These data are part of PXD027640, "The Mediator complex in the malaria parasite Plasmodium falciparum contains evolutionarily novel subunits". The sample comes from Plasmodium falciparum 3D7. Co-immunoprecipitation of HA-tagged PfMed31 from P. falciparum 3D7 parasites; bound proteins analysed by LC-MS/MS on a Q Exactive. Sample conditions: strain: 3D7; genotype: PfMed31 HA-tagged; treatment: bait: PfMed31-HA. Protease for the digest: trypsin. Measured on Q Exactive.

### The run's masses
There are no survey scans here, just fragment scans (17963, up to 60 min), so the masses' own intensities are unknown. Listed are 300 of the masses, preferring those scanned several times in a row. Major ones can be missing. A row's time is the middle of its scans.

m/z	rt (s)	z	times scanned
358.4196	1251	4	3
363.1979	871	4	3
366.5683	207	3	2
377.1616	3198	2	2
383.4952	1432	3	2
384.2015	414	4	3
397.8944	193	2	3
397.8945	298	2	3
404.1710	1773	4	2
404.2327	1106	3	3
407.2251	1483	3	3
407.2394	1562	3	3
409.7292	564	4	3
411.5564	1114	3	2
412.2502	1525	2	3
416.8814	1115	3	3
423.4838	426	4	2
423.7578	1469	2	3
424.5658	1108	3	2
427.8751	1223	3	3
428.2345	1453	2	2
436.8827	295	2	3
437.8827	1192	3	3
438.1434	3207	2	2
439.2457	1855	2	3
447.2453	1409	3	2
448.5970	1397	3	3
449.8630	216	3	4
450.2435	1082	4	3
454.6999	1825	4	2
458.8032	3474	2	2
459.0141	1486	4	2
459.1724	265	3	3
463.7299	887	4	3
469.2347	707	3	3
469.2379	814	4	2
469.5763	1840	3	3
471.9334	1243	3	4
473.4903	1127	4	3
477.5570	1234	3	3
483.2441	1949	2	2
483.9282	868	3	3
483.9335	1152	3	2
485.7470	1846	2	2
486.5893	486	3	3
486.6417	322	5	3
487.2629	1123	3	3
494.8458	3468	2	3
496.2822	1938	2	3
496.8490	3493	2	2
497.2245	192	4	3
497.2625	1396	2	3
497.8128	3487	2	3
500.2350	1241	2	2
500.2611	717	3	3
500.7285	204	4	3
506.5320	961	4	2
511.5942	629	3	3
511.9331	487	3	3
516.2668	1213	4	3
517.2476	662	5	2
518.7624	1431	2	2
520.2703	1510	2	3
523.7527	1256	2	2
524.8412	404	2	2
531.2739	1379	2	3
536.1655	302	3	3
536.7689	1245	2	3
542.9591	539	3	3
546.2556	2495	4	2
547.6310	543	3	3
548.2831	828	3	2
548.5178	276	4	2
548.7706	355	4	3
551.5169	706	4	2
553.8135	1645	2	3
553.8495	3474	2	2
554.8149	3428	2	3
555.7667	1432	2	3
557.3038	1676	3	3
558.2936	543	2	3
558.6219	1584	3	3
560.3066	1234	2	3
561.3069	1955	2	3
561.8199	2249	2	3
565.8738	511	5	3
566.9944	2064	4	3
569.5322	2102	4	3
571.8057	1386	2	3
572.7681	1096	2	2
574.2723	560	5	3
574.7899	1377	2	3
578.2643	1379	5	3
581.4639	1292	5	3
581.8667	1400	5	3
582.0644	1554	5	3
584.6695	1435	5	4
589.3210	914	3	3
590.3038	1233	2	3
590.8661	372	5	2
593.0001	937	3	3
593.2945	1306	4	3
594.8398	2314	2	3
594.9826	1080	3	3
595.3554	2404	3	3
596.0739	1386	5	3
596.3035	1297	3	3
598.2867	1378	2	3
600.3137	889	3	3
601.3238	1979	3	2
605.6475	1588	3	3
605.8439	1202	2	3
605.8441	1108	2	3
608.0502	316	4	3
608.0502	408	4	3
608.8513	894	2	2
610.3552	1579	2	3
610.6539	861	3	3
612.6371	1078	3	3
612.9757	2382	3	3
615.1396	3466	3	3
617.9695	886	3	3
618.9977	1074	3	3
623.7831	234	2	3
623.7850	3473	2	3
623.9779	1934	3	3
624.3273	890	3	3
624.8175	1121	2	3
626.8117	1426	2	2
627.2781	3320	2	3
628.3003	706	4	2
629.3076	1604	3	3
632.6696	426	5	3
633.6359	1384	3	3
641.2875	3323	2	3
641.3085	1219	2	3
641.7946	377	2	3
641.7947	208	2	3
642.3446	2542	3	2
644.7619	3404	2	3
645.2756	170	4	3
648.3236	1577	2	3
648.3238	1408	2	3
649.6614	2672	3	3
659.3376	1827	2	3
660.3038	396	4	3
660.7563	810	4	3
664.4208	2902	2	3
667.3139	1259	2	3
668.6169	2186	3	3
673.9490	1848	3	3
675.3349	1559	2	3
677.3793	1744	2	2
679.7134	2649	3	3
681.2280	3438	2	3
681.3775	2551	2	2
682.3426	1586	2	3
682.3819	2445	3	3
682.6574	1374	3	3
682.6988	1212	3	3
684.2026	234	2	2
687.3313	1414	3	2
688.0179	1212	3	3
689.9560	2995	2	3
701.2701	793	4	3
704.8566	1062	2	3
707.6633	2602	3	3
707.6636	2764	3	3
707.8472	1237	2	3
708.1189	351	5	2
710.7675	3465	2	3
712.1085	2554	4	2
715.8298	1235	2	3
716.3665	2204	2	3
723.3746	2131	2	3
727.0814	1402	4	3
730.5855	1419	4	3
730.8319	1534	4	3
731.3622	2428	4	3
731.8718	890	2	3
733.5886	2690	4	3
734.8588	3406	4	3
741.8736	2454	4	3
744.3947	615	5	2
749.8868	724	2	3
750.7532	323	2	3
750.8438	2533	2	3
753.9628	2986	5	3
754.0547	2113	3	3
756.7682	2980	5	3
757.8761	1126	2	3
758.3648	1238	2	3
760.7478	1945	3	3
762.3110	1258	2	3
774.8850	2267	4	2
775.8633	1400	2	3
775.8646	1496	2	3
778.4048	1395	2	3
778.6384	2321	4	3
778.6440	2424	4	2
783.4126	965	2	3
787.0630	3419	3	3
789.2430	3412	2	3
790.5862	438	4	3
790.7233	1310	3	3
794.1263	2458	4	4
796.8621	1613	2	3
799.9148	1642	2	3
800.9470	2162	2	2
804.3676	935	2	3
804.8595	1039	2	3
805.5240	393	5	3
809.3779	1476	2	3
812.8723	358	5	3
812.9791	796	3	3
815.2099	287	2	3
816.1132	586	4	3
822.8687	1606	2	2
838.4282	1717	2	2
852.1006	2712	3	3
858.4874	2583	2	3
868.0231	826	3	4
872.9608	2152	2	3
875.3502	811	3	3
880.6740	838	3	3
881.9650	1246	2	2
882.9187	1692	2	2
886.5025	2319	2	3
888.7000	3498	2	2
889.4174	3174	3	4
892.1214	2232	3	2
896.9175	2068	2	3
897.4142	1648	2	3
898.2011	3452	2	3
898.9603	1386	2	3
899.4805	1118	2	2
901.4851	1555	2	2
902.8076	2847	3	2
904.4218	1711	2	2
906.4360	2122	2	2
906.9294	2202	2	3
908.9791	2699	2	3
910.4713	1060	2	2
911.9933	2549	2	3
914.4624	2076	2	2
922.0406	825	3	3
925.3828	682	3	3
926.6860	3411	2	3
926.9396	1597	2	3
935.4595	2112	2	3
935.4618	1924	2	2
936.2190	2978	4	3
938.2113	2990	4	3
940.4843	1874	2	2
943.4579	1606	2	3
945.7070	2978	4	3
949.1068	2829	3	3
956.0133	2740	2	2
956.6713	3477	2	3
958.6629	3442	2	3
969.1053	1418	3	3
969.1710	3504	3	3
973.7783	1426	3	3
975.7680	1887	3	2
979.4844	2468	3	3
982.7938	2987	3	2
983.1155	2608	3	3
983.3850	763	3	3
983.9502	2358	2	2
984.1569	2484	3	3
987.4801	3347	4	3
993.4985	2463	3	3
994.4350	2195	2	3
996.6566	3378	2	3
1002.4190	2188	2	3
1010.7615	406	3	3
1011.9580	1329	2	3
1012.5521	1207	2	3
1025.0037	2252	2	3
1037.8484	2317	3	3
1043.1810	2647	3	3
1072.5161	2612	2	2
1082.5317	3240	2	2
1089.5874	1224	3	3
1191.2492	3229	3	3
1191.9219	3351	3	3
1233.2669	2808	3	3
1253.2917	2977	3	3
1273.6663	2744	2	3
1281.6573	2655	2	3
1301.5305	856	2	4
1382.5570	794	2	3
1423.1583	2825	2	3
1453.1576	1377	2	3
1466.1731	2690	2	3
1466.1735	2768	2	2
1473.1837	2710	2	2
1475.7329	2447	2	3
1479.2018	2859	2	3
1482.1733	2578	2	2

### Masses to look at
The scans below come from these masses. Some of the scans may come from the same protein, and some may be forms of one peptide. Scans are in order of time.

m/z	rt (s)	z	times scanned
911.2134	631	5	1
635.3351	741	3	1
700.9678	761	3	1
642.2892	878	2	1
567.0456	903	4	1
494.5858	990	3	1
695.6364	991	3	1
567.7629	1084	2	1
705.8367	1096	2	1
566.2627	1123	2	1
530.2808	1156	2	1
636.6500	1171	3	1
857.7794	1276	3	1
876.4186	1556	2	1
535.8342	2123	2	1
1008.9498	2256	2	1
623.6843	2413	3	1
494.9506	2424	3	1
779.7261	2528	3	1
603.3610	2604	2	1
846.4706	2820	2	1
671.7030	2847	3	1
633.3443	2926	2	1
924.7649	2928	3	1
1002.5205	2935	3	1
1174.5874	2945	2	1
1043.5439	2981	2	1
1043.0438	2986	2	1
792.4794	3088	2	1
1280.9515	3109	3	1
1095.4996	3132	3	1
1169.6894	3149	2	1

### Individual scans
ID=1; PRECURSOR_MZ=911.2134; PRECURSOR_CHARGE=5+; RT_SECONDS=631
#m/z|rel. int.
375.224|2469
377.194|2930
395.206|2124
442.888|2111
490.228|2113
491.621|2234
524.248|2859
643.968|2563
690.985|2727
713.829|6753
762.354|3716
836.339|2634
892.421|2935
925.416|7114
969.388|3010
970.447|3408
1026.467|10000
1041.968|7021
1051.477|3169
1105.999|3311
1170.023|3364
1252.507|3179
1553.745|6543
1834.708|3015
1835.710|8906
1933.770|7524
Fragment assignments: no assignments
Putative peptide: unidentified

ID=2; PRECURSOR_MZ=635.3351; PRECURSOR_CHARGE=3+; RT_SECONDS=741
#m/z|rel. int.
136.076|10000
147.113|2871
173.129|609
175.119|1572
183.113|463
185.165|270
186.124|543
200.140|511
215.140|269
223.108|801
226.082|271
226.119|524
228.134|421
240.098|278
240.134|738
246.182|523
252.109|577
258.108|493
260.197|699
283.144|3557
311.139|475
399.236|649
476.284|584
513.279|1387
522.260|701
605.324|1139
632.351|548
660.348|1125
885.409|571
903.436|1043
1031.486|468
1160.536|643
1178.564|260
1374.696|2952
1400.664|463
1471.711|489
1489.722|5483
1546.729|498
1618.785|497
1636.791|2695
Fragment assignments: 147.113 is y(1), 260.197 is y(2), 399.236 is b(3), 513.279 is b(4), 632.351 is a(5), 660.348 is b(5), 903.436 is b(7), 1031.486 is b(8), 1160.536 is b(9), 1374.696 is y(11)-NH3
Putative peptide: RIENFNEQEKEQVIK
Estimated probability: 99%

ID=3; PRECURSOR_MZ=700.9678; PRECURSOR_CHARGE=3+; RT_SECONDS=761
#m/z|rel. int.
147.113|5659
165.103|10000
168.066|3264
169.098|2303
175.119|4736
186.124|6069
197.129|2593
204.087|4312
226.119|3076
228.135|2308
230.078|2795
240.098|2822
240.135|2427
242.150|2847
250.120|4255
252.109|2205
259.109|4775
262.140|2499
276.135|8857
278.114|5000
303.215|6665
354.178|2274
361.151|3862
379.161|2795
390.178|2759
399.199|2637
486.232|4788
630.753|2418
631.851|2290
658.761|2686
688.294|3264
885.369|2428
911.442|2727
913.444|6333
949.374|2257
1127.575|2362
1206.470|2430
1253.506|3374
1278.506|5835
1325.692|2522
Fragment assignments: 147.113 is y(1), 259.109 is b(2)-NH3, 262.140 is y(2), 276.135 is b(2), 361.151 is internal-NYT-H2O, 379.161 is internal-NYT, 390.178 is b(3), 399.199 is y(3), 486.232 is y(4), 658.761 is y(11)-H2O(2+), 688.294 is y(6), 885.369 is y(8)-CH4SO, 949.374 is y(8), 1206.470 is y(10)
Putative peptide: FQNYTLQQENM(+15.99)SDSHDK
Estimated probability: 99%

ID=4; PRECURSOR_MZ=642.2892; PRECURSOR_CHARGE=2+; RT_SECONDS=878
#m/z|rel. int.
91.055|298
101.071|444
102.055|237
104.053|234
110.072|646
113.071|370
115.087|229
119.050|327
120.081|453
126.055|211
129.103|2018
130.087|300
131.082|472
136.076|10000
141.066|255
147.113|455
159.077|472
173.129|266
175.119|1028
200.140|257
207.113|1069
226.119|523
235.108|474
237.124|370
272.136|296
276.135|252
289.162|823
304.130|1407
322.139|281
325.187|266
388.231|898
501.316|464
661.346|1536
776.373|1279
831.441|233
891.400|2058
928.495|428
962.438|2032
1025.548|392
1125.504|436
Fragment assignments: 131.082 is a(2), 136.076 is Y immonium, 141.066 is b(2)-H2O, 159.077 is b(2), 175.119 is y(1), 207.113 is internal-YA-CO, 235.108 is internal-YA, 272.136 is y(2)-NH3, 289.162 is y(2), 304.130 is b(3)-H2O, 322.139 is b(3), 388.231 is y(3), 501.316 is y(4), 661.346 is y(5), 776.373 is y(6), 891.400 is y(7), 962.438 is y(8), 1125.504 is y(9)
Putative peptide: GTYADDC(+57.02)IVNR
Estimated probability: 99%

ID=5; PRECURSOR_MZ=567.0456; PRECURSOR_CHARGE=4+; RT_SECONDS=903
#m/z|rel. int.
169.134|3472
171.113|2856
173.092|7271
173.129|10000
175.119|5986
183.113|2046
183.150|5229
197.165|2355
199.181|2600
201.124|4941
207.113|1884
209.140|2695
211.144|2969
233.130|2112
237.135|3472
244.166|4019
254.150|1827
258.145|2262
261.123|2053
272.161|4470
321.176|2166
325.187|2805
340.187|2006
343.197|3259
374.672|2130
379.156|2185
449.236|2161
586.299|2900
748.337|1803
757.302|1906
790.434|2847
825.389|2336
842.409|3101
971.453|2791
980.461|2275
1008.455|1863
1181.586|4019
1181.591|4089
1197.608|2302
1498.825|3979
Fragment assignments: 169.134 is b(3)-H2O(2+), 321.176 is y(3), 325.187 is b(6)-NH3(2+), 340.187 is internal-PLE, 449.236 is y(4), 586.299 is y(5), 825.389 is y(7)-NH3, 842.409 is y(7), 971.453 is y(8), 1181.591 is y(10)
Putative peptide: KLLSSHSLSMPLEQQHQSSK
Estimated probability: 90%

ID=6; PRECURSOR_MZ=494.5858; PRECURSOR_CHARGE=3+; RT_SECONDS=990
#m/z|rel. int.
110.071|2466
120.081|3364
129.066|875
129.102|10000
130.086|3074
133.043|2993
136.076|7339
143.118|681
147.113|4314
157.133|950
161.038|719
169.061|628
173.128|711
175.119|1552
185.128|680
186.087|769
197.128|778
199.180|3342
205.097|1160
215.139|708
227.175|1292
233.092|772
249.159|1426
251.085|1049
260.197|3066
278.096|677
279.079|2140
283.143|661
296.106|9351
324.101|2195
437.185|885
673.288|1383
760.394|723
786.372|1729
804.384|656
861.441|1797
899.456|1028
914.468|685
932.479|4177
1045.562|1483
Fragment assignments: 129.102 is y(1)-H2O, 130.086 is y(1)-NH3, 133.043 is a(1), 136.076 is Y immonium, 147.113 is y(1), 157.133 is internal-IA-CO, 185.128 is internal-IA, 199.180 is internal-II-CO, 227.175 is internal-II, 260.197 is y(2), 296.106 is a(2), 324.101 is b(2), 437.185 is b(3), 760.394 is y(6), 861.441 is y(7), 914.468 is y(8)-H2O, 932.479 is y(8), 1045.562 is y(9)
Putative peptide: C(+57.02)YIIATNDRDLK
Estimated probability: 99%

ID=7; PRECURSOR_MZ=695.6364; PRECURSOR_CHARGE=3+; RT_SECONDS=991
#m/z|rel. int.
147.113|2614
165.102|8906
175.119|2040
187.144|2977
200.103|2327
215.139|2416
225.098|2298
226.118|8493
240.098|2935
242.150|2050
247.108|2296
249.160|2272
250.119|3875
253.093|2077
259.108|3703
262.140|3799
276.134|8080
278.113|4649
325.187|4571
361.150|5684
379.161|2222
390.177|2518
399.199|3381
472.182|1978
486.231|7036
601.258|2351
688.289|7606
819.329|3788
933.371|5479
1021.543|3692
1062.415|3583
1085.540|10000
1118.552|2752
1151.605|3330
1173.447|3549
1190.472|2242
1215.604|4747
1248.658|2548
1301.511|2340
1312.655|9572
Against scan 3, this peptide measures about 15.99 Da lighter. Shared peaks include scan 3's b(2), b(3), y(1), y(2), y(3), y(4) and y(6). Shifted by that mass: scan 3's y(8) to 933.371, y(10) to 1190.472.
Fragment assignments: 147.113 is y(1), 200.103 is y(3)(2+), 259.108 is b(2)-NH3, 262.140 is y(2), 276.134 is b(2), 361.150 is internal-NYT-H2O, 379.161 is internal-NYT, 390.177 is b(3), 399.199 is y(3), 486.231 is y(4), 601.258 is y(5), 688.289 is y(6), 819.329 is y(7), 933.371 is y(8), 1062.415 is y(9), 1173.447 is y(10)-NH3, 1190.472 is y(10), 1301.511 is y(11)-NH3
Putative peptide: FQNYTLQQENMSDSHDK
Estimated probability: 99%

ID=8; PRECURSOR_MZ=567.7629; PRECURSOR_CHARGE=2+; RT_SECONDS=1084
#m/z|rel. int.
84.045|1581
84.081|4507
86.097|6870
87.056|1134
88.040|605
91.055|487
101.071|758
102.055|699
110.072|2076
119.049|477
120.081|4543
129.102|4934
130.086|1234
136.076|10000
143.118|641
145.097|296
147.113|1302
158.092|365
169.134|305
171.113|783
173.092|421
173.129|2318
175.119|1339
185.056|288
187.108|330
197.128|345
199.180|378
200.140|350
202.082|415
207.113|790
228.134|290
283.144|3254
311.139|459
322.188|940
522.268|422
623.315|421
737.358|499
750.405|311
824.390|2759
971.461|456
Fragment assignments: 84.045 is E-H2O immonium, 87.056 is N immonium, 102.055 is E immonium, 120.081 is F immonium, 136.076 is Y immonium, 145.097 is internal-TA-CO, 158.092 is y(1)-NH3, 173.092 is internal-TA, 175.119 is y(1), 202.082 is internal-SN, 283.144 is a(2), 311.139 is b(2), 322.188 is y(2), 522.268 is y(4), 623.315 is y(5), 737.358 is y(6), 824.390 is y(7), 971.461 is y(8)
Putative peptide: YFSNTAEFR
Estimated probability: 99%

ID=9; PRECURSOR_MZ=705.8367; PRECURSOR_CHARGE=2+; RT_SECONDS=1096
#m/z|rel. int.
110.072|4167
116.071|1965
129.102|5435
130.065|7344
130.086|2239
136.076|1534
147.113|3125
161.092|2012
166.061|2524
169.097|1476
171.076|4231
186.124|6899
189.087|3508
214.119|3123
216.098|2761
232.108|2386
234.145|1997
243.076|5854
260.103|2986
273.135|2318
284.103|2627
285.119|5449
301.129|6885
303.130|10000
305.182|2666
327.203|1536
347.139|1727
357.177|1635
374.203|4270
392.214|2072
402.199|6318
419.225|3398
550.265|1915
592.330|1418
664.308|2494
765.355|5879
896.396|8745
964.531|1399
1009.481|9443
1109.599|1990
Fragment assignments: 129.102 is y(1)-H2O, 130.086 is y(1)-NH3, 147.113 is y(1), 161.092 is a(2), 171.076 is b(2)-H2O, 186.124 is internal-NV-CO, 189.087 is b(2), 214.119 is internal-NV, 216.098 is internal-TN, 234.145 is y(2), 285.119 is b(3)-H2O, 303.130 is b(3), 305.182 is y(3), 327.203 is internal-NVL, 347.139 is internal-MTN, 374.203 is a(4), 402.199 is b(4), 419.225 is y(4), 550.265 is y(5), 664.308 is y(6), 765.355 is y(7), 896.396 is y(8), 1009.481 is y(9)
Putative peptide: STNVLMTNMNASK
Estimated probability: 99%

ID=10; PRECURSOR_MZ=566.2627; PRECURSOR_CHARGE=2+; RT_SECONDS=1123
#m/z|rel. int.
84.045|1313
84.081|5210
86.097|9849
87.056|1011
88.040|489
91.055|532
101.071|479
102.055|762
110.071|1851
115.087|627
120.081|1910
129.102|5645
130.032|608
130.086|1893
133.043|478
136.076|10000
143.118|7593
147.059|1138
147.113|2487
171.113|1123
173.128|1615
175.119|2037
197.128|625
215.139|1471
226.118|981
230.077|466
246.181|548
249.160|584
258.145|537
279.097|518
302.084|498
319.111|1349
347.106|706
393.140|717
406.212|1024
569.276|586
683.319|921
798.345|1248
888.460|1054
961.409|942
Fragment assignments: 84.081 is K-NH3 immonium, 86.097 is L/I immonium, 87.056 is N immonium, 88.040 is D immonium, 129.102 is y(1)-H2O, 130.086 is y(1)-NH3, 133.043 is C(cam) immonium, 136.076 is Y immonium, 143.118 is a(2), 147.113 is y(1), 171.113 is b(2), 230.077 is internal-DN, 246.181 is y(2), 279.097 is internal-YD, 393.140 is internal-YDN, 406.212 is y(3), 569.276 is y(4), 683.319 is y(5), 798.345 is y(6), 961.409 is y(7)
Putative peptide: GIYDNYC(+57.02)VK
Estimated probability: 99%

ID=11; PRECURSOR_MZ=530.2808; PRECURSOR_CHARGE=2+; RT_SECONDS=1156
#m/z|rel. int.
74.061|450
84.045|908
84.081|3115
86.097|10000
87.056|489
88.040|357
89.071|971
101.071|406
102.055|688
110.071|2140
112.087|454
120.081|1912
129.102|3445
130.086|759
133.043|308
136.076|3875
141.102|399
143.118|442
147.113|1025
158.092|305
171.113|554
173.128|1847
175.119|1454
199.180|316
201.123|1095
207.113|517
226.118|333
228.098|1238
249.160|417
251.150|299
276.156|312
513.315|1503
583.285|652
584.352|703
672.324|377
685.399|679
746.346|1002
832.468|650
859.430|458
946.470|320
Fragment assignments: 84.045 is E-H2O immonium, 84.081 is K-NH3 immonium, 86.097 is L/I immonium, 102.055 is E immonium, 129.102 is y(1)-H2O, 130.086 is y(1)-NH3, 143.118 is a(2), 147.113 is y(1), 171.113 is b(2), 276.156 is y(2), 946.470 is y(8)
Putative peptide: LGEEIIEEK
Estimated probability: 85%
Close rivals: LGC(+57.02)DPKLEK (prob. 10%)

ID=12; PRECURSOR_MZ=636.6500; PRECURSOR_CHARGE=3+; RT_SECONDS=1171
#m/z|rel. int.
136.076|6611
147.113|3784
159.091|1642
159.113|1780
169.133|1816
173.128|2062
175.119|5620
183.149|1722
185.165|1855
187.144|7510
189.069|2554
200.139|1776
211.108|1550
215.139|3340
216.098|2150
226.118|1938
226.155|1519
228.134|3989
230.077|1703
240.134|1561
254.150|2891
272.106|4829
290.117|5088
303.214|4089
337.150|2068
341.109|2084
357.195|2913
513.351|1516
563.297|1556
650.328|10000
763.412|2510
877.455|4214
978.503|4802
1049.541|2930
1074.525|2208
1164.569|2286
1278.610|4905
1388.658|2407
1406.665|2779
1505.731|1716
Fragment assignments: 175.119 is y(1), 187.144 is internal-TI-CO, 189.069 is b(2), 200.139 is internal-VQ-CO, 215.139 is internal-TI, 216.098 is internal-TN, 228.134 is internal-VQ, 230.077 is internal-ND, 272.106 is b(3)-H2O, 290.117 is b(3), 303.214 is y(2), 563.297 is y(4), 650.328 is y(5), 763.412 is y(6), 877.455 is y(7), 978.503 is y(8), 1049.541 is y(9), 1164.569 is y(10), 1278.610 is y(11), 1388.658 is y(12)-H2O, 1406.665 is y(12), 1505.731 is y(13)
Putative peptide: MGTIVQNDATNISMEKR
Estimated probability: 99%

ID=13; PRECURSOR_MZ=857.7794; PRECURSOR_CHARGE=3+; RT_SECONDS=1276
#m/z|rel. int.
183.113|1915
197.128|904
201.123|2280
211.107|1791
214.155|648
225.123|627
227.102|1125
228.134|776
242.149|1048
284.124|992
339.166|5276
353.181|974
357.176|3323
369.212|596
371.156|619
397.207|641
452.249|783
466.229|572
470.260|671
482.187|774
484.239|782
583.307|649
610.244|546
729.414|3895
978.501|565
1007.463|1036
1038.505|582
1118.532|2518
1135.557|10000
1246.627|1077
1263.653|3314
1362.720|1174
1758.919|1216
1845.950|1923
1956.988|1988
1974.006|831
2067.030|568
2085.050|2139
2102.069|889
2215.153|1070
Fragment assignments: no assignments
Putative peptide: no reliable match

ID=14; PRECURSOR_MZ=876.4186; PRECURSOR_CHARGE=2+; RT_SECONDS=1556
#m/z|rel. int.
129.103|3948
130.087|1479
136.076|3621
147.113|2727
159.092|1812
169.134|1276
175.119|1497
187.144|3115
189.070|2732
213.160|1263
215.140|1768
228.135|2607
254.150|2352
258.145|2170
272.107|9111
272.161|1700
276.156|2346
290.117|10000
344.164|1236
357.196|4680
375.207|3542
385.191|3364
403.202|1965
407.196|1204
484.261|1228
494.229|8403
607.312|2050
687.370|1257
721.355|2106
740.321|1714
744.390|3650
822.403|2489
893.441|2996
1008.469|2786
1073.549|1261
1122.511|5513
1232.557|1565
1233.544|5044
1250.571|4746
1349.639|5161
Against scan 12, this peptide measures about 156.11 Da lighter. Shared peaks include that scan's b(2) and b(3). Shifted by that mass: that scan's y(2) to 147.113 (y(1) here), y(4) to 407.196 (y(3) here), y(5) to 494.229 (y(4) here), y(6) to 607.312 (y(5) here), y(7) to 721.355 (y(6) here).
Fragment assignments: 129.103 is y(1)-H2O, 130.087 is y(1)-NH3, 147.113 is y(1), 187.144 is internal-TI-CO, 189.070 is b(2), 213.160 is internal-IV, 215.140 is internal-TI, 228.135 is internal-VQ, 254.150 is internal-GTI-H2O, 258.145 is y(2)-H2O, 272.107 is b(3)-H2O, 272.161 is internal-GTI, 276.156 is y(2), 290.117 is b(3), 375.207 is a(4), 385.191 is b(4)-H2O, 403.202 is b(4), 407.196 is y(3), 484.261 is b(5)-H2O, 494.229 is y(4), 607.312 is y(5), 721.355 is y(6), 822.403 is y(7), 893.441 is y(8), 1008.469 is y(9), 1122.511 is y(10), 1232.557 is y(11)-H2O, 1233.544 is y(11)-NH3, 1250.571 is y(11), 1349.639 is y(12)
Putative peptide: MGTIVQNDATNISMEK
Estimated probability: 99%

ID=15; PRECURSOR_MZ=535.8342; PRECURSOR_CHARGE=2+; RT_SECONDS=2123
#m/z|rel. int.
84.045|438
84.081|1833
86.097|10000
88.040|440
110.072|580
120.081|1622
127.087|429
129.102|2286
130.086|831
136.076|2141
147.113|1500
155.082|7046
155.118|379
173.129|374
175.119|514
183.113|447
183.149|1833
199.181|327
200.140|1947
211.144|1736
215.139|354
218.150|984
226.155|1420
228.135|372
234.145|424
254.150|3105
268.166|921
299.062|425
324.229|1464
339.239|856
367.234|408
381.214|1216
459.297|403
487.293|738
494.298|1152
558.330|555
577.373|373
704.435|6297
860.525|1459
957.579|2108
Fragment assignments: 84.081 is K-NH3 immonium, 86.097 is L/I immonium, 127.087 is internal-PG-CO, 129.102 is y(1)-H2O, 130.086 is y(1)-NH3, 136.076 is Y immonium, 147.113 is y(1), 155.082 is internal-PG, 183.149 is a(2), 200.140 is y(2)-H2O, 211.144 is b(2), 218.150 is y(2), 254.150 is internal-PGV, 268.166 is b(3), 324.229 is internal-PIL, 339.239 is a(4), 367.234 is b(4), 381.214 is y(3), 487.293 is internal-PILY, 494.298 is y(4), 558.330 is internal-PILYA, 577.373 is b(6), 704.435 is y(6), 860.525 is y(8), 957.579 is y(9)
Putative peptide: IPGVPILYAK
Estimated probability: 99%

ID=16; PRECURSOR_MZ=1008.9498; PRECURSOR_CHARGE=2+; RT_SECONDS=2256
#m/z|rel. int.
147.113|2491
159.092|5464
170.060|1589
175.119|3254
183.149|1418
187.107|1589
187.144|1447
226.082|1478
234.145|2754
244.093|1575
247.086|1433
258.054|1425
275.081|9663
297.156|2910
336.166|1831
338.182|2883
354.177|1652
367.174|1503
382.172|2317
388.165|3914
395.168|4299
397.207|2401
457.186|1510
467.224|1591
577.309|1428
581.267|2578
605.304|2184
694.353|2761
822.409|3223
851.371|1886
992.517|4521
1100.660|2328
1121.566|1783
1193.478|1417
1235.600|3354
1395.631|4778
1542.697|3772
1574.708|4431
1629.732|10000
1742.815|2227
Fragment assignments: 175.119 is y(1), 226.082 is internal-NE-H2O, 244.093 is internal-NE, 247.086 is a(2), 258.054 is b(2)-NH3, 275.081 is b(2), 338.182 is y(2), 388.165 is b(3), 457.186 is b(4)-H2O, 467.224 is y(3), 581.267 is y(4), 694.353 is y(5), 822.409 is y(6), 992.517 is y(8), 1121.566 is y(9), 1235.600 is y(10), 1395.631 is y(11), 1542.697 is y(12), 1629.732 is y(13), 1742.815 is y(14)
Putative peptide: NC(+57.02)ISFC(+57.02)NEGIQLNEYR
Estimated probability: 99%

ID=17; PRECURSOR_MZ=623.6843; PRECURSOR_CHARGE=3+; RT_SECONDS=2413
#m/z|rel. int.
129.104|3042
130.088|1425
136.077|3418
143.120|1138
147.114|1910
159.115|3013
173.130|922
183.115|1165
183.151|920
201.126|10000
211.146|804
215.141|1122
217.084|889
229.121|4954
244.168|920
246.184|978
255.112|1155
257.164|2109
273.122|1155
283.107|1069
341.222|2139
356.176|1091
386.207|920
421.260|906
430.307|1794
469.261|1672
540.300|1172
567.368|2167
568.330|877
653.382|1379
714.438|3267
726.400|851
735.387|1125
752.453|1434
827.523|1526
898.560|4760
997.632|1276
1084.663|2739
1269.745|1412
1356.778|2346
Fragment assignments: 129.104 is y(1)-H2O, 130.088 is y(1)-NH3, 147.114 is y(1), 201.126 is a(2), 229.121 is b(2), 246.184 is y(2), 255.112 is internal-SGQ-H2O, 273.122 is internal-SGQ, 356.176 is internal-FHA, 386.207 is internal-LSGQ, 421.260 is internal-HALV, 430.307 is y(4), 469.261 is internal-AIFH, 567.368 is y(5), 714.438 is y(6), 827.523 is y(7), 898.560 is y(8), 997.632 is y(9), 1084.663 is y(10), 1269.745 is y(12), 1356.778 is y(13)
Putative peptide: VEGGGLSGQSVAIFHALVK
Estimated probability: 90%

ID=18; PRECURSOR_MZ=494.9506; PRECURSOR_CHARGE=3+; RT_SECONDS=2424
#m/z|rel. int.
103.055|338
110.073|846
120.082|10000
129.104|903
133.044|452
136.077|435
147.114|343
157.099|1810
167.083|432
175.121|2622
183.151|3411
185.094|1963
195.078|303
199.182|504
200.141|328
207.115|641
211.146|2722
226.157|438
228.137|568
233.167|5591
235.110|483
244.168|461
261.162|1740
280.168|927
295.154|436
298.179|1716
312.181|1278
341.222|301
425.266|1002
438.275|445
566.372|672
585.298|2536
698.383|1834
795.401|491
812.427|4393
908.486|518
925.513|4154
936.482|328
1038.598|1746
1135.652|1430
Fragment assignments: 110.073 is H immonium, 120.082 is F immonium, 133.044 is C(cam) immonium, 157.099 is internal-SP-CO, 167.083 is internal-SP-H2O, 175.121 is y(1), 183.151 is internal-PL-CO, 185.094 is internal-SP, 200.141 is internal-LN-CO, 207.115 is internal-FS-CO, 211.146 is internal-PL, 228.137 is internal-LN, 233.167 is a(2), 235.110 is internal-FS, 261.162 is b(2), 280.168 is internal-SPL-H2O, 295.154 is y(2)-NH3, 298.179 is internal-SPL, 312.181 is y(2), 341.222 is internal-LLN, 425.266 is y(3), 438.275 is internal-PLLN, 585.298 is y(4), 698.383 is y(5), 795.401 is y(6)-NH3, 812.427 is y(6), 908.486 is y(7)-NH3, 925.513 is y(7), 1038.598 is y(8), 1135.652 is y(9)
Putative peptide: IFSPLLNLC(+57.02)LHR
Estimated probability: 90%

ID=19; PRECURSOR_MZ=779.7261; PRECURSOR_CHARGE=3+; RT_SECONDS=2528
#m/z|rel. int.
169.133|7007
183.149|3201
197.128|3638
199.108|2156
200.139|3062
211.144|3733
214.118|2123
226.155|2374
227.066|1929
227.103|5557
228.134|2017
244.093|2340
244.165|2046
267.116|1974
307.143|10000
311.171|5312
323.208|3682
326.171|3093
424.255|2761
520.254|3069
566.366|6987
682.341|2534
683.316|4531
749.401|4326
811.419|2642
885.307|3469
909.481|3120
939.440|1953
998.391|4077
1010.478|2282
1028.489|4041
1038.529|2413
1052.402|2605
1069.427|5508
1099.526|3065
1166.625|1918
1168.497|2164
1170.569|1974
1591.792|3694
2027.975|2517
Fragment assignments: 183.149 is a(2), 211.144 is b(2), 307.143 is y(2), 311.171 is internal-PVN, 424.255 is b(4), 520.254 is y(4), 682.341 is internal-PVNIEE, 683.316 is y(5), 1038.529 is y(8), 1166.625 is y(9), 2027.975 is y(16)
Putative peptide: IPVNIEENFDKELLYNVC(+57.02)K
Estimated probability: 90%

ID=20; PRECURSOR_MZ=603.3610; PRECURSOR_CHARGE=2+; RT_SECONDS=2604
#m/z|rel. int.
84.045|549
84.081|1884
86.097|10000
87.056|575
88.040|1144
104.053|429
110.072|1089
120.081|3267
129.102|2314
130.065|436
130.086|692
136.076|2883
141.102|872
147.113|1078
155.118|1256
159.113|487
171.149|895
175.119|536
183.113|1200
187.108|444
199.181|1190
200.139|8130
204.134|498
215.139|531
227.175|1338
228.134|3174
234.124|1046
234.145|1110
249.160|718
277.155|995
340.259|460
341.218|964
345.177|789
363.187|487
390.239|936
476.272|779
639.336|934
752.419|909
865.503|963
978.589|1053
Fragment assignments: 84.045 is E-H2O immonium, 84.081 is K-NH3 immonium, 86.097 is L/I immonium, 87.056 is a(1), 129.102 is y(1)-H2O, 130.086 is y(1)-NH3, 136.076 is Y immonium, 147.113 is y(1), 199.181 is internal-II-CO, 200.139 is a(2), 227.175 is internal-II, 228.134 is b(2), 234.145 is y(2), 249.160 is internal-LY-CO, 277.155 is internal-LY, 340.259 is internal-IIL, 341.218 is b(3), 345.177 is y(3)-H2O, 363.187 is y(3), 390.239 is internal-LLY, 476.272 is y(4), 639.336 is y(5), 752.419 is y(6), 865.503 is y(7), 978.589 is y(8)
Putative peptide: NIILLYLESK
Estimated probability: 99%

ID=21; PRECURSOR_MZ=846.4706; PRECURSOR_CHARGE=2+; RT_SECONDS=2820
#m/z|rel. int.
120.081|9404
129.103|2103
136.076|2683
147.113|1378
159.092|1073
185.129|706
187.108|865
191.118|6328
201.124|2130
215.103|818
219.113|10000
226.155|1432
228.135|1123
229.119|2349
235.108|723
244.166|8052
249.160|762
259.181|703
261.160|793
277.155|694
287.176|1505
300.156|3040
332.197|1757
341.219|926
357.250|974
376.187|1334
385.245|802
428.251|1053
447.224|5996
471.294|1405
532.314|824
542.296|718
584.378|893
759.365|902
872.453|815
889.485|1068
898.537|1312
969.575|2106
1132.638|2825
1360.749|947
Fragment assignments: 120.081 is F immonium, 129.103 is y(1)-H2O, 136.076 is Y immonium, 147.113 is y(1), 185.129 is internal-AL, 191.118 is a(2), 201.124 is internal-SL, 219.113 is b(2), 226.155 is y(2)-H2O, 228.135 is internal-LN, 229.119 is internal-LD, 235.108 is internal-YA, 244.166 is y(2), 249.160 is internal-IY-CO, 277.155 is internal-IY, 300.156 is internal-ALD, 332.197 is b(3), 341.219 is internal-LLN, 357.250 is y(3), 428.251 is internal-NSLL, 447.224 is b(4), 471.294 is y(4), 542.296 is b(5)-H2O, 584.378 is y(5), 898.537 is y(8), 969.575 is y(9), 1132.638 is y(10), 1360.749 is y(12)
Putative peptide: FALDIYANSLLNIPK
Estimated probability: 99%

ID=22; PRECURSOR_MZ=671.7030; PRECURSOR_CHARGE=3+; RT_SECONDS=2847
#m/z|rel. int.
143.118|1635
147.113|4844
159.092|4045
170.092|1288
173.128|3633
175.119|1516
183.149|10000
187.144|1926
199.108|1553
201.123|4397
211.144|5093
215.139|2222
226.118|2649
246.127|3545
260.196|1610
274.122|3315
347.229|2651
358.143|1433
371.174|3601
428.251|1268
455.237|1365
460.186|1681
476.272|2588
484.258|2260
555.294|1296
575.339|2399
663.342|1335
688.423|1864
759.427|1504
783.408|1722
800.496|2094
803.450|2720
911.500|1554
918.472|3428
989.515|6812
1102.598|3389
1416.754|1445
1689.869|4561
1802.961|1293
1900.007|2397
Fragment assignments: 147.113 is y(1), 173.128 is internal-SI-CO, 183.149 is a(2), 201.123 is internal-SI, 211.144 is b(2), 246.127 is internal-IC(+57.02)-CO, 260.196 is y(2), 274.122 is internal-IC(+57.02), 347.229 is y(3), 371.174 is internal-PIC(+57.02), 428.251 is internal-LADK, 460.186 is internal-C(+57.02)LAD, 476.272 is y(4), 484.258 is b(4), 555.294 is internal-PIC(+57.02)LA, 575.339 is y(5), 663.342 is b(12)(2+), 688.423 is y(6), 783.408 is b(7), 803.450 is y(7), 911.500 is b(8), 918.472 is y(8), 989.515 is y(9), 1102.598 is y(10), 1416.754 is y(13), 1689.869 is y(15), 1802.961 is y(16), 1900.007 is y(17)
Putative peptide: LPIC(+57.02)LADKLADDLVESIK
Estimated probability: 99%

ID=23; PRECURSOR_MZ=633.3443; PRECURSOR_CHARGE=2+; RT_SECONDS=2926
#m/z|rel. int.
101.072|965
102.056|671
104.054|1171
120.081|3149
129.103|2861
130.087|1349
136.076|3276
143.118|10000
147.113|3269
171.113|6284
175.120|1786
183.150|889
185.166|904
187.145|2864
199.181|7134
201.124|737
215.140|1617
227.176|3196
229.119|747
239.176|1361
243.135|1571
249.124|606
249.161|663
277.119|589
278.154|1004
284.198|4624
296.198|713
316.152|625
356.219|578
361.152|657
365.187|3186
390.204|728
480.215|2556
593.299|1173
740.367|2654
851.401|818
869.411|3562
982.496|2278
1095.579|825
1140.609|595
Fragment assignments: 102.056 is E immonium, 104.054 is M immonium, 120.081 is F immonium, 129.103 is y(1)-H2O, 130.087 is y(1)-NH3, 143.118 is a(2), 147.113 is y(1), 171.113 is b(2), 199.181 is internal-IL-CO, 201.124 is internal-LD-CO, 215.140 is internal-LE-CO, 227.176 is internal-IL, 229.119 is internal-LD, 243.135 is internal-LE, 249.124 is internal-EF-CO, 277.119 is internal-EF, 278.154 is y(2), 284.198 is b(3), 316.152 is internal-LDS, 356.219 is internal-LLE, 365.187 is y(3), 390.204 is internal-LEF, 480.215 is y(4), 593.299 is y(5), 740.367 is y(6), 851.401 is y(7)-H2O, 869.411 is y(7), 982.496 is y(8), 1095.579 is y(9)
Putative peptide: GILLEFLDSMK
Estimated probability: 99%

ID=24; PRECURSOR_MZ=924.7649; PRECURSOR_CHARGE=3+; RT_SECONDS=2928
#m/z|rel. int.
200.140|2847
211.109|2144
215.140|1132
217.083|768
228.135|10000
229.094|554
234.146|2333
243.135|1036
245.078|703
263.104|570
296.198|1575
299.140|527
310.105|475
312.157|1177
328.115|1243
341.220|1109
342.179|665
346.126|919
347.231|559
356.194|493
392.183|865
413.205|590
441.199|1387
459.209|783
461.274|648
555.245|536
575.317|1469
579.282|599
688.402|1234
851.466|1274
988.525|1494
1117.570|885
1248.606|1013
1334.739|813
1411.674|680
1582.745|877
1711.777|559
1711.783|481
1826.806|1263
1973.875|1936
Fragment assignments: 200.140 is a(2), 211.109 is b(2)-NH3, 215.140 is internal-TI, 217.083 is internal-DT, 228.135 is b(2), 229.094 is internal-NN, 234.146 is y(2), 243.135 is internal-IE, 245.078 is internal-ED, 263.104 is internal-FD, 328.115 is internal-EDT-H2O, 341.220 is b(3), 342.179 is internal-INN, 346.126 is internal-EDT, 347.231 is y(3), 459.209 is internal-IEDT, 461.274 is y(4), 575.317 is y(5), 688.402 is y(6), 851.466 is y(7), 988.525 is y(8), 1117.570 is y(9), 1248.606 is y(10), 1411.674 is y(11), 1582.745 is y(13), 1711.777 is y(14), 1826.806 is y(15), 1973.875 is y(16)
Putative peptide: LNIEDTIFDEGNYMEHYINNISK
Estimated probability: 99%

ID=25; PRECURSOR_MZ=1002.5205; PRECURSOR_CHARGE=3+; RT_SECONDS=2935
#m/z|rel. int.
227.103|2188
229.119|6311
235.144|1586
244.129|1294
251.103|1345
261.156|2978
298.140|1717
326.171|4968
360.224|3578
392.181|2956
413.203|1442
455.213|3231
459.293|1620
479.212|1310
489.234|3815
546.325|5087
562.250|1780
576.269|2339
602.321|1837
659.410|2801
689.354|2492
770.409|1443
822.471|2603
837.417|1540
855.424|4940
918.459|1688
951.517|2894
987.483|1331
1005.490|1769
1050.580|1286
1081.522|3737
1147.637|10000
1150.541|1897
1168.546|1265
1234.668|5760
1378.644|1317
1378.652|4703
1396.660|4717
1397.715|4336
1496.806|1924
Fragment assignments: 227.103 is internal-PE, 229.119 is b(2), 244.129 is y(2)-NH3, 251.103 is internal-YS, 261.156 is y(2), 326.171 is internal-PVE, 360.224 is y(3), 392.181 is b(3), 413.203 is internal-SPVE, 455.213 is internal-PELD, 459.293 is y(4), 479.212 is b(4), 489.234 is internal-PVEY, 546.325 is y(5), 562.250 is b(5)-H2O, 602.321 is internal-PVEYI, 659.410 is y(6), 689.354 is internal-PVEYIS, 822.471 is y(7), 837.417 is b(7)-H2O, 855.424 is b(7), 951.517 is y(8), 1050.580 is y(9), 1081.522 is b(9), 1147.637 is y(10), 1234.668 is y(11), 1378.652 is b(12)-H2O, 1396.660 is b(12), 1496.806 is y(13)
Putative peptide: DIYSTKFPELDSIVYSPVEYISVVNK
Estimated probability: 99%

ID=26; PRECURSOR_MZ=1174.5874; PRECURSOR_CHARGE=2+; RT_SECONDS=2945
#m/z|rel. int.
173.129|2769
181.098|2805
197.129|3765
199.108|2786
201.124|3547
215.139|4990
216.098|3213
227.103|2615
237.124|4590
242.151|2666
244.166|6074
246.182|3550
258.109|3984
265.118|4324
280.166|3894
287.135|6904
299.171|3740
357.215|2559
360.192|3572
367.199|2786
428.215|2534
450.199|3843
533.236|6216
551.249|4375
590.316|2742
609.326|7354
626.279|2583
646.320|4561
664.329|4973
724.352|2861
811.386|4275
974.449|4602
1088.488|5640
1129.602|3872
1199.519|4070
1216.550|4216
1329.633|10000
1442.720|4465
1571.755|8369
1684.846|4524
Fragment assignments: 197.129 is b(2)-H2O, 215.139 is b(2), 216.098 is internal-TN, 237.124 is internal-TY-CO, 242.151 is internal-LQ, 246.182 is y(2), 265.118 is internal-TY, 287.135 is internal-TNA, 299.171 is internal-NAI, 357.215 is y(3)-H2O, 360.192 is b(3)-H2O, 428.215 is internal-NAIE, 450.199 is internal-YTNA, 609.326 is y(5), 646.320 is b(6)-H2O, 664.329 is b(6), 724.352 is y(6), 811.386 is y(7), 974.449 is y(8), 1088.488 is y(9), 1199.519 is y(10)-NH3, 1216.550 is y(10), 1329.633 is y(11), 1442.720 is y(12), 1571.755 is y(13), 1684.846 is y(14)
Putative peptide: ITYTNAIEILQNYSDSFEVK
Estimated probability: 99%

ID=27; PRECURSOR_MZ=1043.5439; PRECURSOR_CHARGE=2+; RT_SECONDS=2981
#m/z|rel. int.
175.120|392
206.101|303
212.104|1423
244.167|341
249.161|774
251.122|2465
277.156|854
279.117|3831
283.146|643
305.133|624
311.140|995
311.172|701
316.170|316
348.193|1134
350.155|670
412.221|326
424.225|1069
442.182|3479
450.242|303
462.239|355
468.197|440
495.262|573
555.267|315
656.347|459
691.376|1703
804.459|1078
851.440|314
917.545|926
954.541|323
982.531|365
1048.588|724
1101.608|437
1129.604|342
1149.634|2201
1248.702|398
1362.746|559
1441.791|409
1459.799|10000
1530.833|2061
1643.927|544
Fragment assignments: 175.120 is y(1), 212.104 is internal-PN, 249.161 is internal-YL-CO, 251.122 is a(2), 277.156 is internal-YL, 279.117 is b(2), 283.146 is internal-FY-CO, 311.140 is internal-FY, 311.172 is internal-PNV, 348.193 is internal-YLA, 412.221 is internal-PNVT, 424.225 is internal-FYL, 442.182 is b(3), 495.262 is internal-FYLA, 555.267 is b(4), 656.347 is internal-PNVTML, 691.376 is y(7), 804.459 is y(8), 917.545 is y(9), 1048.588 is y(10), 1149.634 is y(11), 1248.702 is y(12), 1362.746 is y(13), 1441.791 is y(14)-H2O, 1459.799 is y(14), 1530.833 is y(15), 1643.927 is y(16)
Putative peptide: MFYLAPNVTMLLGSSLTAR at M+1
Estimated probability: 99%

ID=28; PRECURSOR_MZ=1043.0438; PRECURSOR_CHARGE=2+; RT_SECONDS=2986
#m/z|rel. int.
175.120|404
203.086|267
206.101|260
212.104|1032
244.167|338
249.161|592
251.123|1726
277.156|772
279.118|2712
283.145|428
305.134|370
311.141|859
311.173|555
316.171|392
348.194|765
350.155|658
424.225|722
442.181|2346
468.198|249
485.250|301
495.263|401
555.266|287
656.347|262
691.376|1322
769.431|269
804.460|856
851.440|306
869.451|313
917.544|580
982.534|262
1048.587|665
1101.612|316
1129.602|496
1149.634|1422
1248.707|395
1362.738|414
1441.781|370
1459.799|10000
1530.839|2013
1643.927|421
Fragment assignments: 175.120 is y(1), 212.104 is internal-PN, 249.161 is internal-YL-CO, 251.123 is a(2), 277.156 is internal-YL, 279.118 is b(2), 283.145 is internal-FY-CO, 311.141 is internal-FY, 311.173 is internal-PNV, 348.194 is internal-YLA, 424.225 is internal-FYL, 442.181 is b(3), 495.263 is internal-FYLA, 555.266 is b(4), 656.347 is internal-PNVTML, 691.376 is y(7), 804.460 is y(8), 917.544 is y(9), 1048.587 is y(10), 1149.634 is y(11), 1248.707 is y(12), 1362.738 is y(13), 1441.781 is y(14)-H2O, 1459.799 is y(14), 1530.839 is y(15), 1643.927 is y(16)
Putative peptide: MFYLAPNVTMLLGSSLTAR
Estimated probability: 99%

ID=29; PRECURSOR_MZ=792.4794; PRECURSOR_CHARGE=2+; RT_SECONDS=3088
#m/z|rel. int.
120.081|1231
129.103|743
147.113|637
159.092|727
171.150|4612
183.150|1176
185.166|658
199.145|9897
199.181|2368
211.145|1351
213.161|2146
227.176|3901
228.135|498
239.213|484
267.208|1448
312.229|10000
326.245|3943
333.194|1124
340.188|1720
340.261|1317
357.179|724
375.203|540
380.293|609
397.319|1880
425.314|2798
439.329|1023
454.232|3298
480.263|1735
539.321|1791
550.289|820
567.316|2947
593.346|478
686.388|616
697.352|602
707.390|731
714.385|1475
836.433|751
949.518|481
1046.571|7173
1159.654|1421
Fragment assignments: 120.081 is F immonium, 129.103 is y(1)-H2O, 147.113 is y(1), 159.092 is W immonium, 171.150 is a(2), 183.150 is internal-LP-CO, 185.166 is internal-VL-CO, 199.145 is b(2), 199.181 is internal-LL-CO, 211.145 is internal-LP, 213.161 is internal-VL, 227.176 is internal-LL, 228.135 is internal-NI, 312.229 is b(3), 326.245 is internal-VLL, 333.194 is y(2), 340.188 is internal-PLE, 340.261 is internal-LLL, 357.179 is internal-LEN, 375.203 is internal-NIF, 397.319 is a(4), 425.314 is b(4), 439.329 is internal-VLLL, 454.232 is internal-PLEN, 480.263 is y(3), 567.316 is internal-PLENI, 593.346 is y(4), 707.390 is y(5), 714.385 is internal-PLENIF, 836.433 is y(6), 949.518 is y(7), 1046.571 is y(8), 1159.654 is y(9)
Putative peptide: VVLLLPLENIFWK
Estimated probability: 99%

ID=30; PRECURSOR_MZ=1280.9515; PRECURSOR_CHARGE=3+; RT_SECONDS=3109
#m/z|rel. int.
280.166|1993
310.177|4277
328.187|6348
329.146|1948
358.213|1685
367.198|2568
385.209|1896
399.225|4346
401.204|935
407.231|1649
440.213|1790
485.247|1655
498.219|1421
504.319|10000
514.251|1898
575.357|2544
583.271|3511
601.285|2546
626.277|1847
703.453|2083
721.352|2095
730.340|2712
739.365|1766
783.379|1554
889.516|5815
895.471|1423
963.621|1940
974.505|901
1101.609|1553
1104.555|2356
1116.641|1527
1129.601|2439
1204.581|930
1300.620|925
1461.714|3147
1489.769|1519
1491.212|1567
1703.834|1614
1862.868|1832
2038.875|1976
Fragment assignments: 310.177 is b(3)-H2O, 328.187 is b(3), 358.213 is internal-PFI, 399.225 is b(4), 401.204 is internal-TLAD, 504.319 is y(4), 514.251 is b(5), 575.357 is y(5), 583.271 is b(6)-H2O, 601.285 is b(6), 703.453 is y(6), 730.340 is b(7)-H2O, 889.516 is y(8), 1104.555 is b(10), 1116.641 is y(10), 1461.714 is b(13), 1703.834 is b(15)
Putative peptide: (+42.01)-ATLADSFLKDLEDLEFEDEEEENNIGEKAPFIK
Estimated probability: 90%

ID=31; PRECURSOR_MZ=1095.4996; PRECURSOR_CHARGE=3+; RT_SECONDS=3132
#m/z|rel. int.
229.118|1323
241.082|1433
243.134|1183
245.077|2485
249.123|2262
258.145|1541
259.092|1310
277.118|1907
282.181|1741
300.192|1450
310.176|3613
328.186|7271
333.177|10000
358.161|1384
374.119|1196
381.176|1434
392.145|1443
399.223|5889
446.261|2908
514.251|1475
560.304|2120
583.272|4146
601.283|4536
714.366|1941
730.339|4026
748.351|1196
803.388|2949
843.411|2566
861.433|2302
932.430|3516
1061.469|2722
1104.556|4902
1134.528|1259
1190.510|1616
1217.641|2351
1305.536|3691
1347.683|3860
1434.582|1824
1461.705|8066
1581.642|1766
Against scan 30, this peptide measures about 556.36 Da lighter. Shared peaks include scan 30's b(3), b(4), b(5), b(6), b(10) and b(13).
Fragment assignments: 229.118 is internal-DL, 241.082 is internal-EE-H2O, 243.134 is internal-LE, 245.077 is internal-ED, 249.123 is internal-EF-CO, 258.145 is y(2)-H2O, 259.092 is internal-EE, 277.118 is internal-EF, 300.192 is a(3), 310.176 is b(3)-H2O, 328.186 is b(3), 333.177 is y(3), 358.161 is internal-DLE, 374.119 is internal-EDE, 392.145 is internal-FED, 399.223 is b(4), 446.261 is y(4), 514.251 is b(5), 560.304 is y(5), 583.272 is b(6)-H2O, 601.283 is b(6), 730.339 is b(7)-H2O, 748.351 is b(7), 803.388 is y(7), 861.433 is b(8), 932.430 is y(8), 1061.469 is y(9), 1104.556 is b(10), 1190.510 is y(10), 1217.641 is b(11), 1305.536 is y(11), 1434.582 is y(12), 1461.705 is b(13), 1581.642 is y(13)
Putative peptide: (+42.01)-ATLADSFLKDLEDLEFEDEEEENNIGEK
Estimated probability: 99%

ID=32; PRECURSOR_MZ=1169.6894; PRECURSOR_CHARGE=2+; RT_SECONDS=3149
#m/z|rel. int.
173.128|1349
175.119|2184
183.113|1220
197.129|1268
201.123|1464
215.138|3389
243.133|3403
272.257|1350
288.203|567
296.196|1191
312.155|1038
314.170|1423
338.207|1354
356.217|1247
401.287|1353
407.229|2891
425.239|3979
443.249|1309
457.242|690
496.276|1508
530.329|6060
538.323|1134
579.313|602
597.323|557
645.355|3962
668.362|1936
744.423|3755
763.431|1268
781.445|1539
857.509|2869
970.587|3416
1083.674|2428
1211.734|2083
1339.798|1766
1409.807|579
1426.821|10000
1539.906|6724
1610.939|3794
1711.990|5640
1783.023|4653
Fragment assignments: 173.128 is internal-LS-CO, 175.119 is y(1), 183.113 is internal-LS-H2O, 201.123 is internal-LS, 215.138 is a(2), 243.133 is b(2), 288.203 is y(2), 338.207 is b(3)-H2O, 356.217 is b(3), 401.287 is y(3), 425.239 is b(4)-H2O, 443.249 is b(4), 457.242 is internal-ISQQ, 530.329 is y(4), 538.323 is b(5)-H2O, 645.355 is y(5), 744.423 is y(6), 781.445 is b(8)-H2O, 857.509 is y(7), 970.587 is y(8), 1083.674 is y(9), 1211.734 is y(10), 1339.798 is y(11), 1409.807 is y(12)-NH3, 1426.821 is y(12), 1539.906 is y(13), 1610.939 is y(14), 1711.990 is y(15), 1783.023 is y(16)
Putative peptide: EILSIATAISQQILLVDEIIR
Estimated probability: 90%

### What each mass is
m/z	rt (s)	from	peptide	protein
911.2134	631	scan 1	unknown	-
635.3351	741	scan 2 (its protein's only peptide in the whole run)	RIENFNEQEKEQVIK	FLN (rests on one peptide)
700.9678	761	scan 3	FQNYTLQQENM(+15.99)SDSHDK	30S ribosomal protein S9, putative (Q8ILW1)
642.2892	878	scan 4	GTYADDC(+57.02)IVNR	rRNA-processing protein FCF1, putative (C0H4V7)
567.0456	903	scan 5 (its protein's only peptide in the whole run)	KLLSSHSLSMPLEQQHQSSK	AP2 domain transcription factor AP2-EXP (Q8IKH2) (rests on one peptide)
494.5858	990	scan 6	C(+57.02)YIIATNDRDLK	rRNA-processing protein FCF1, putative (C0H4V7)
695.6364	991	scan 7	FQNYTLQQENMSDSHDK	30S ribosomal protein S9, putative (Q8ILW1)
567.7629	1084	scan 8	YFSNTAEFR	U4/U6 small nuclear ribonucleoprotein PRP31, putative (C0H4A0)
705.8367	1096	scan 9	STNVLMTNMNASK	T-complex protein 1 subunit zeta (C6KST5)
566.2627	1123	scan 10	GIYDNYC(+57.02)VK	T-complex protein 1 subunit zeta (C6KST5)
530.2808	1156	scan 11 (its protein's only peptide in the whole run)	LGEEIIEEK	Phenylalanine--tRNA ligase beta subunit (Q8IIW2) (rests on one peptide)
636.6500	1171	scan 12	MGTIVQNDATNISMEKR	30S ribosomal protein S9, putative (Q8ILW1)
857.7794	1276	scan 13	unknown	-
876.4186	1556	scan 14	MGTIVQNDATNISMEK	30S ribosomal protein S9, putative (Q8ILW1)
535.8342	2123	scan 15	IPGVPILYAK	rRNA-processing protein FCF1, putative (C0H4V7)
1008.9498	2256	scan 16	NC(+57.02)ISFC(+57.02)NEGIQLNEYR	U4/U6 small nuclear ribonucleoprotein PRP31, putative (C0H4A0)
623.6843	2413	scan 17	VEGGGLSGQSVAIFHALVK	30S ribosomal protein S9, putative (Q8ILW1)
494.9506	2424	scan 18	IFSPLLNLC(+57.02)LHR	30S ribosomal protein S9, putative (Q8ILW1)
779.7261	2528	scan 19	IPVNIEENFDKELLYNVC(+57.02)K	T-complex protein 1 subunit zeta (C6KST5)
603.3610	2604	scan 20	NIILLYLESK	U4/U6 small nuclear ribonucleoprotein PRP31, putative (C0H4A0)
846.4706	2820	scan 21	FALDIYANSLLNIPK	T-complex protein 1 subunit zeta (C6KST5)
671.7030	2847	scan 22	LPIC(+57.02)LADKLADDLVESIK	T-complex protein 1 subunit zeta (C6KST5)
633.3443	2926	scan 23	GILLEFLDSMK	T-complex protein 1 subunit zeta (C6KST5)
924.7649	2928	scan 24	LNIEDTIFDEGNYMEHYINNISK	30S ribosomal protein S9, putative (Q8ILW1)
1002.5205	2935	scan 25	DIYSTKFPELDSIVYSPVEYISVVNK	U4/U6 small nuclear ribonucleoprotein PRP31, putative (C0H4A0)
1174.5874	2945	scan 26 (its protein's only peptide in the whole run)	ITYTNAIEILQNYSDSFEVK	asparagine--tRNA ligase (O96198) (rests on one peptide)
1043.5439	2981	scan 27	MFYLAPNVTMLLGSSLTAR at M+1	U4/U6 small nuclear ribonucleoprotein PRP31, putative (C0H4A0)
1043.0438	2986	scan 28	MFYLAPNVTMLLGSSLTAR	U4/U6 small nuclear ribonucleoprotein PRP31, putative (C0H4A0)
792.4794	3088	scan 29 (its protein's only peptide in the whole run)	VVLLLPLENIFWK	Pre-mRNA-splicing factor CLF1, putative (Q8I1Z2) (rests on one peptide)
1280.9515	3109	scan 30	(+42.01)-ATLADSFLKDLEDLEFEDEEEENNIGEKAPFIK	U4/U6 small nuclear ribonucleoprotein PRP31, putative (C0H4A0)
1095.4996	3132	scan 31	(+42.01)-ATLADSFLKDLEDLEFEDEEEENNIGEK	U4/U6 small nuclear ribonucleoprotein PRP31, putative (C0H4A0)
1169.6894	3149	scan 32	EILSIATAISQQILLVDEIIR	T-complex protein 1 subunit zeta (C6KST5)

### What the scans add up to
- Scans 3, 7, 12, 14, 17, 18 and 24: 6 peptides of 30S ribosomal protein S9, putative (PF3D7_1413400, Q8ILW1). These scans cover residues 299-321, 383-416, 560-571 and 579-597 of its 643 residues.
- Scans 4, 6 and 15: 3 peptides of rRNA-processing protein FCF1, putative (PF3D7_0818400, C0H4V7). These scans cover residues 140-150, 156-167 and 173-182 of its 198 residues.
- Scans 8, 16, 20, 25, 27, 28, 30 and 31: 7 peptides of U4/U6 small nuclear ribonucleoprotein PRP31, putative (PF3D7_0409100, C0H4A0). These scans cover residues 2-34, 178-203, 246-290 and 524-532 of its 534 residues.
- Scans 9, 10, 19, 21, 22, 23 and 32: 7 peptides of T-complex protein 1 subunit zeta (PF3D7_0608700, C6KST5). These scans cover residues 15-27, 128-157, 164-181, 445-459, 504-512 and 514-534 of its 543 residues.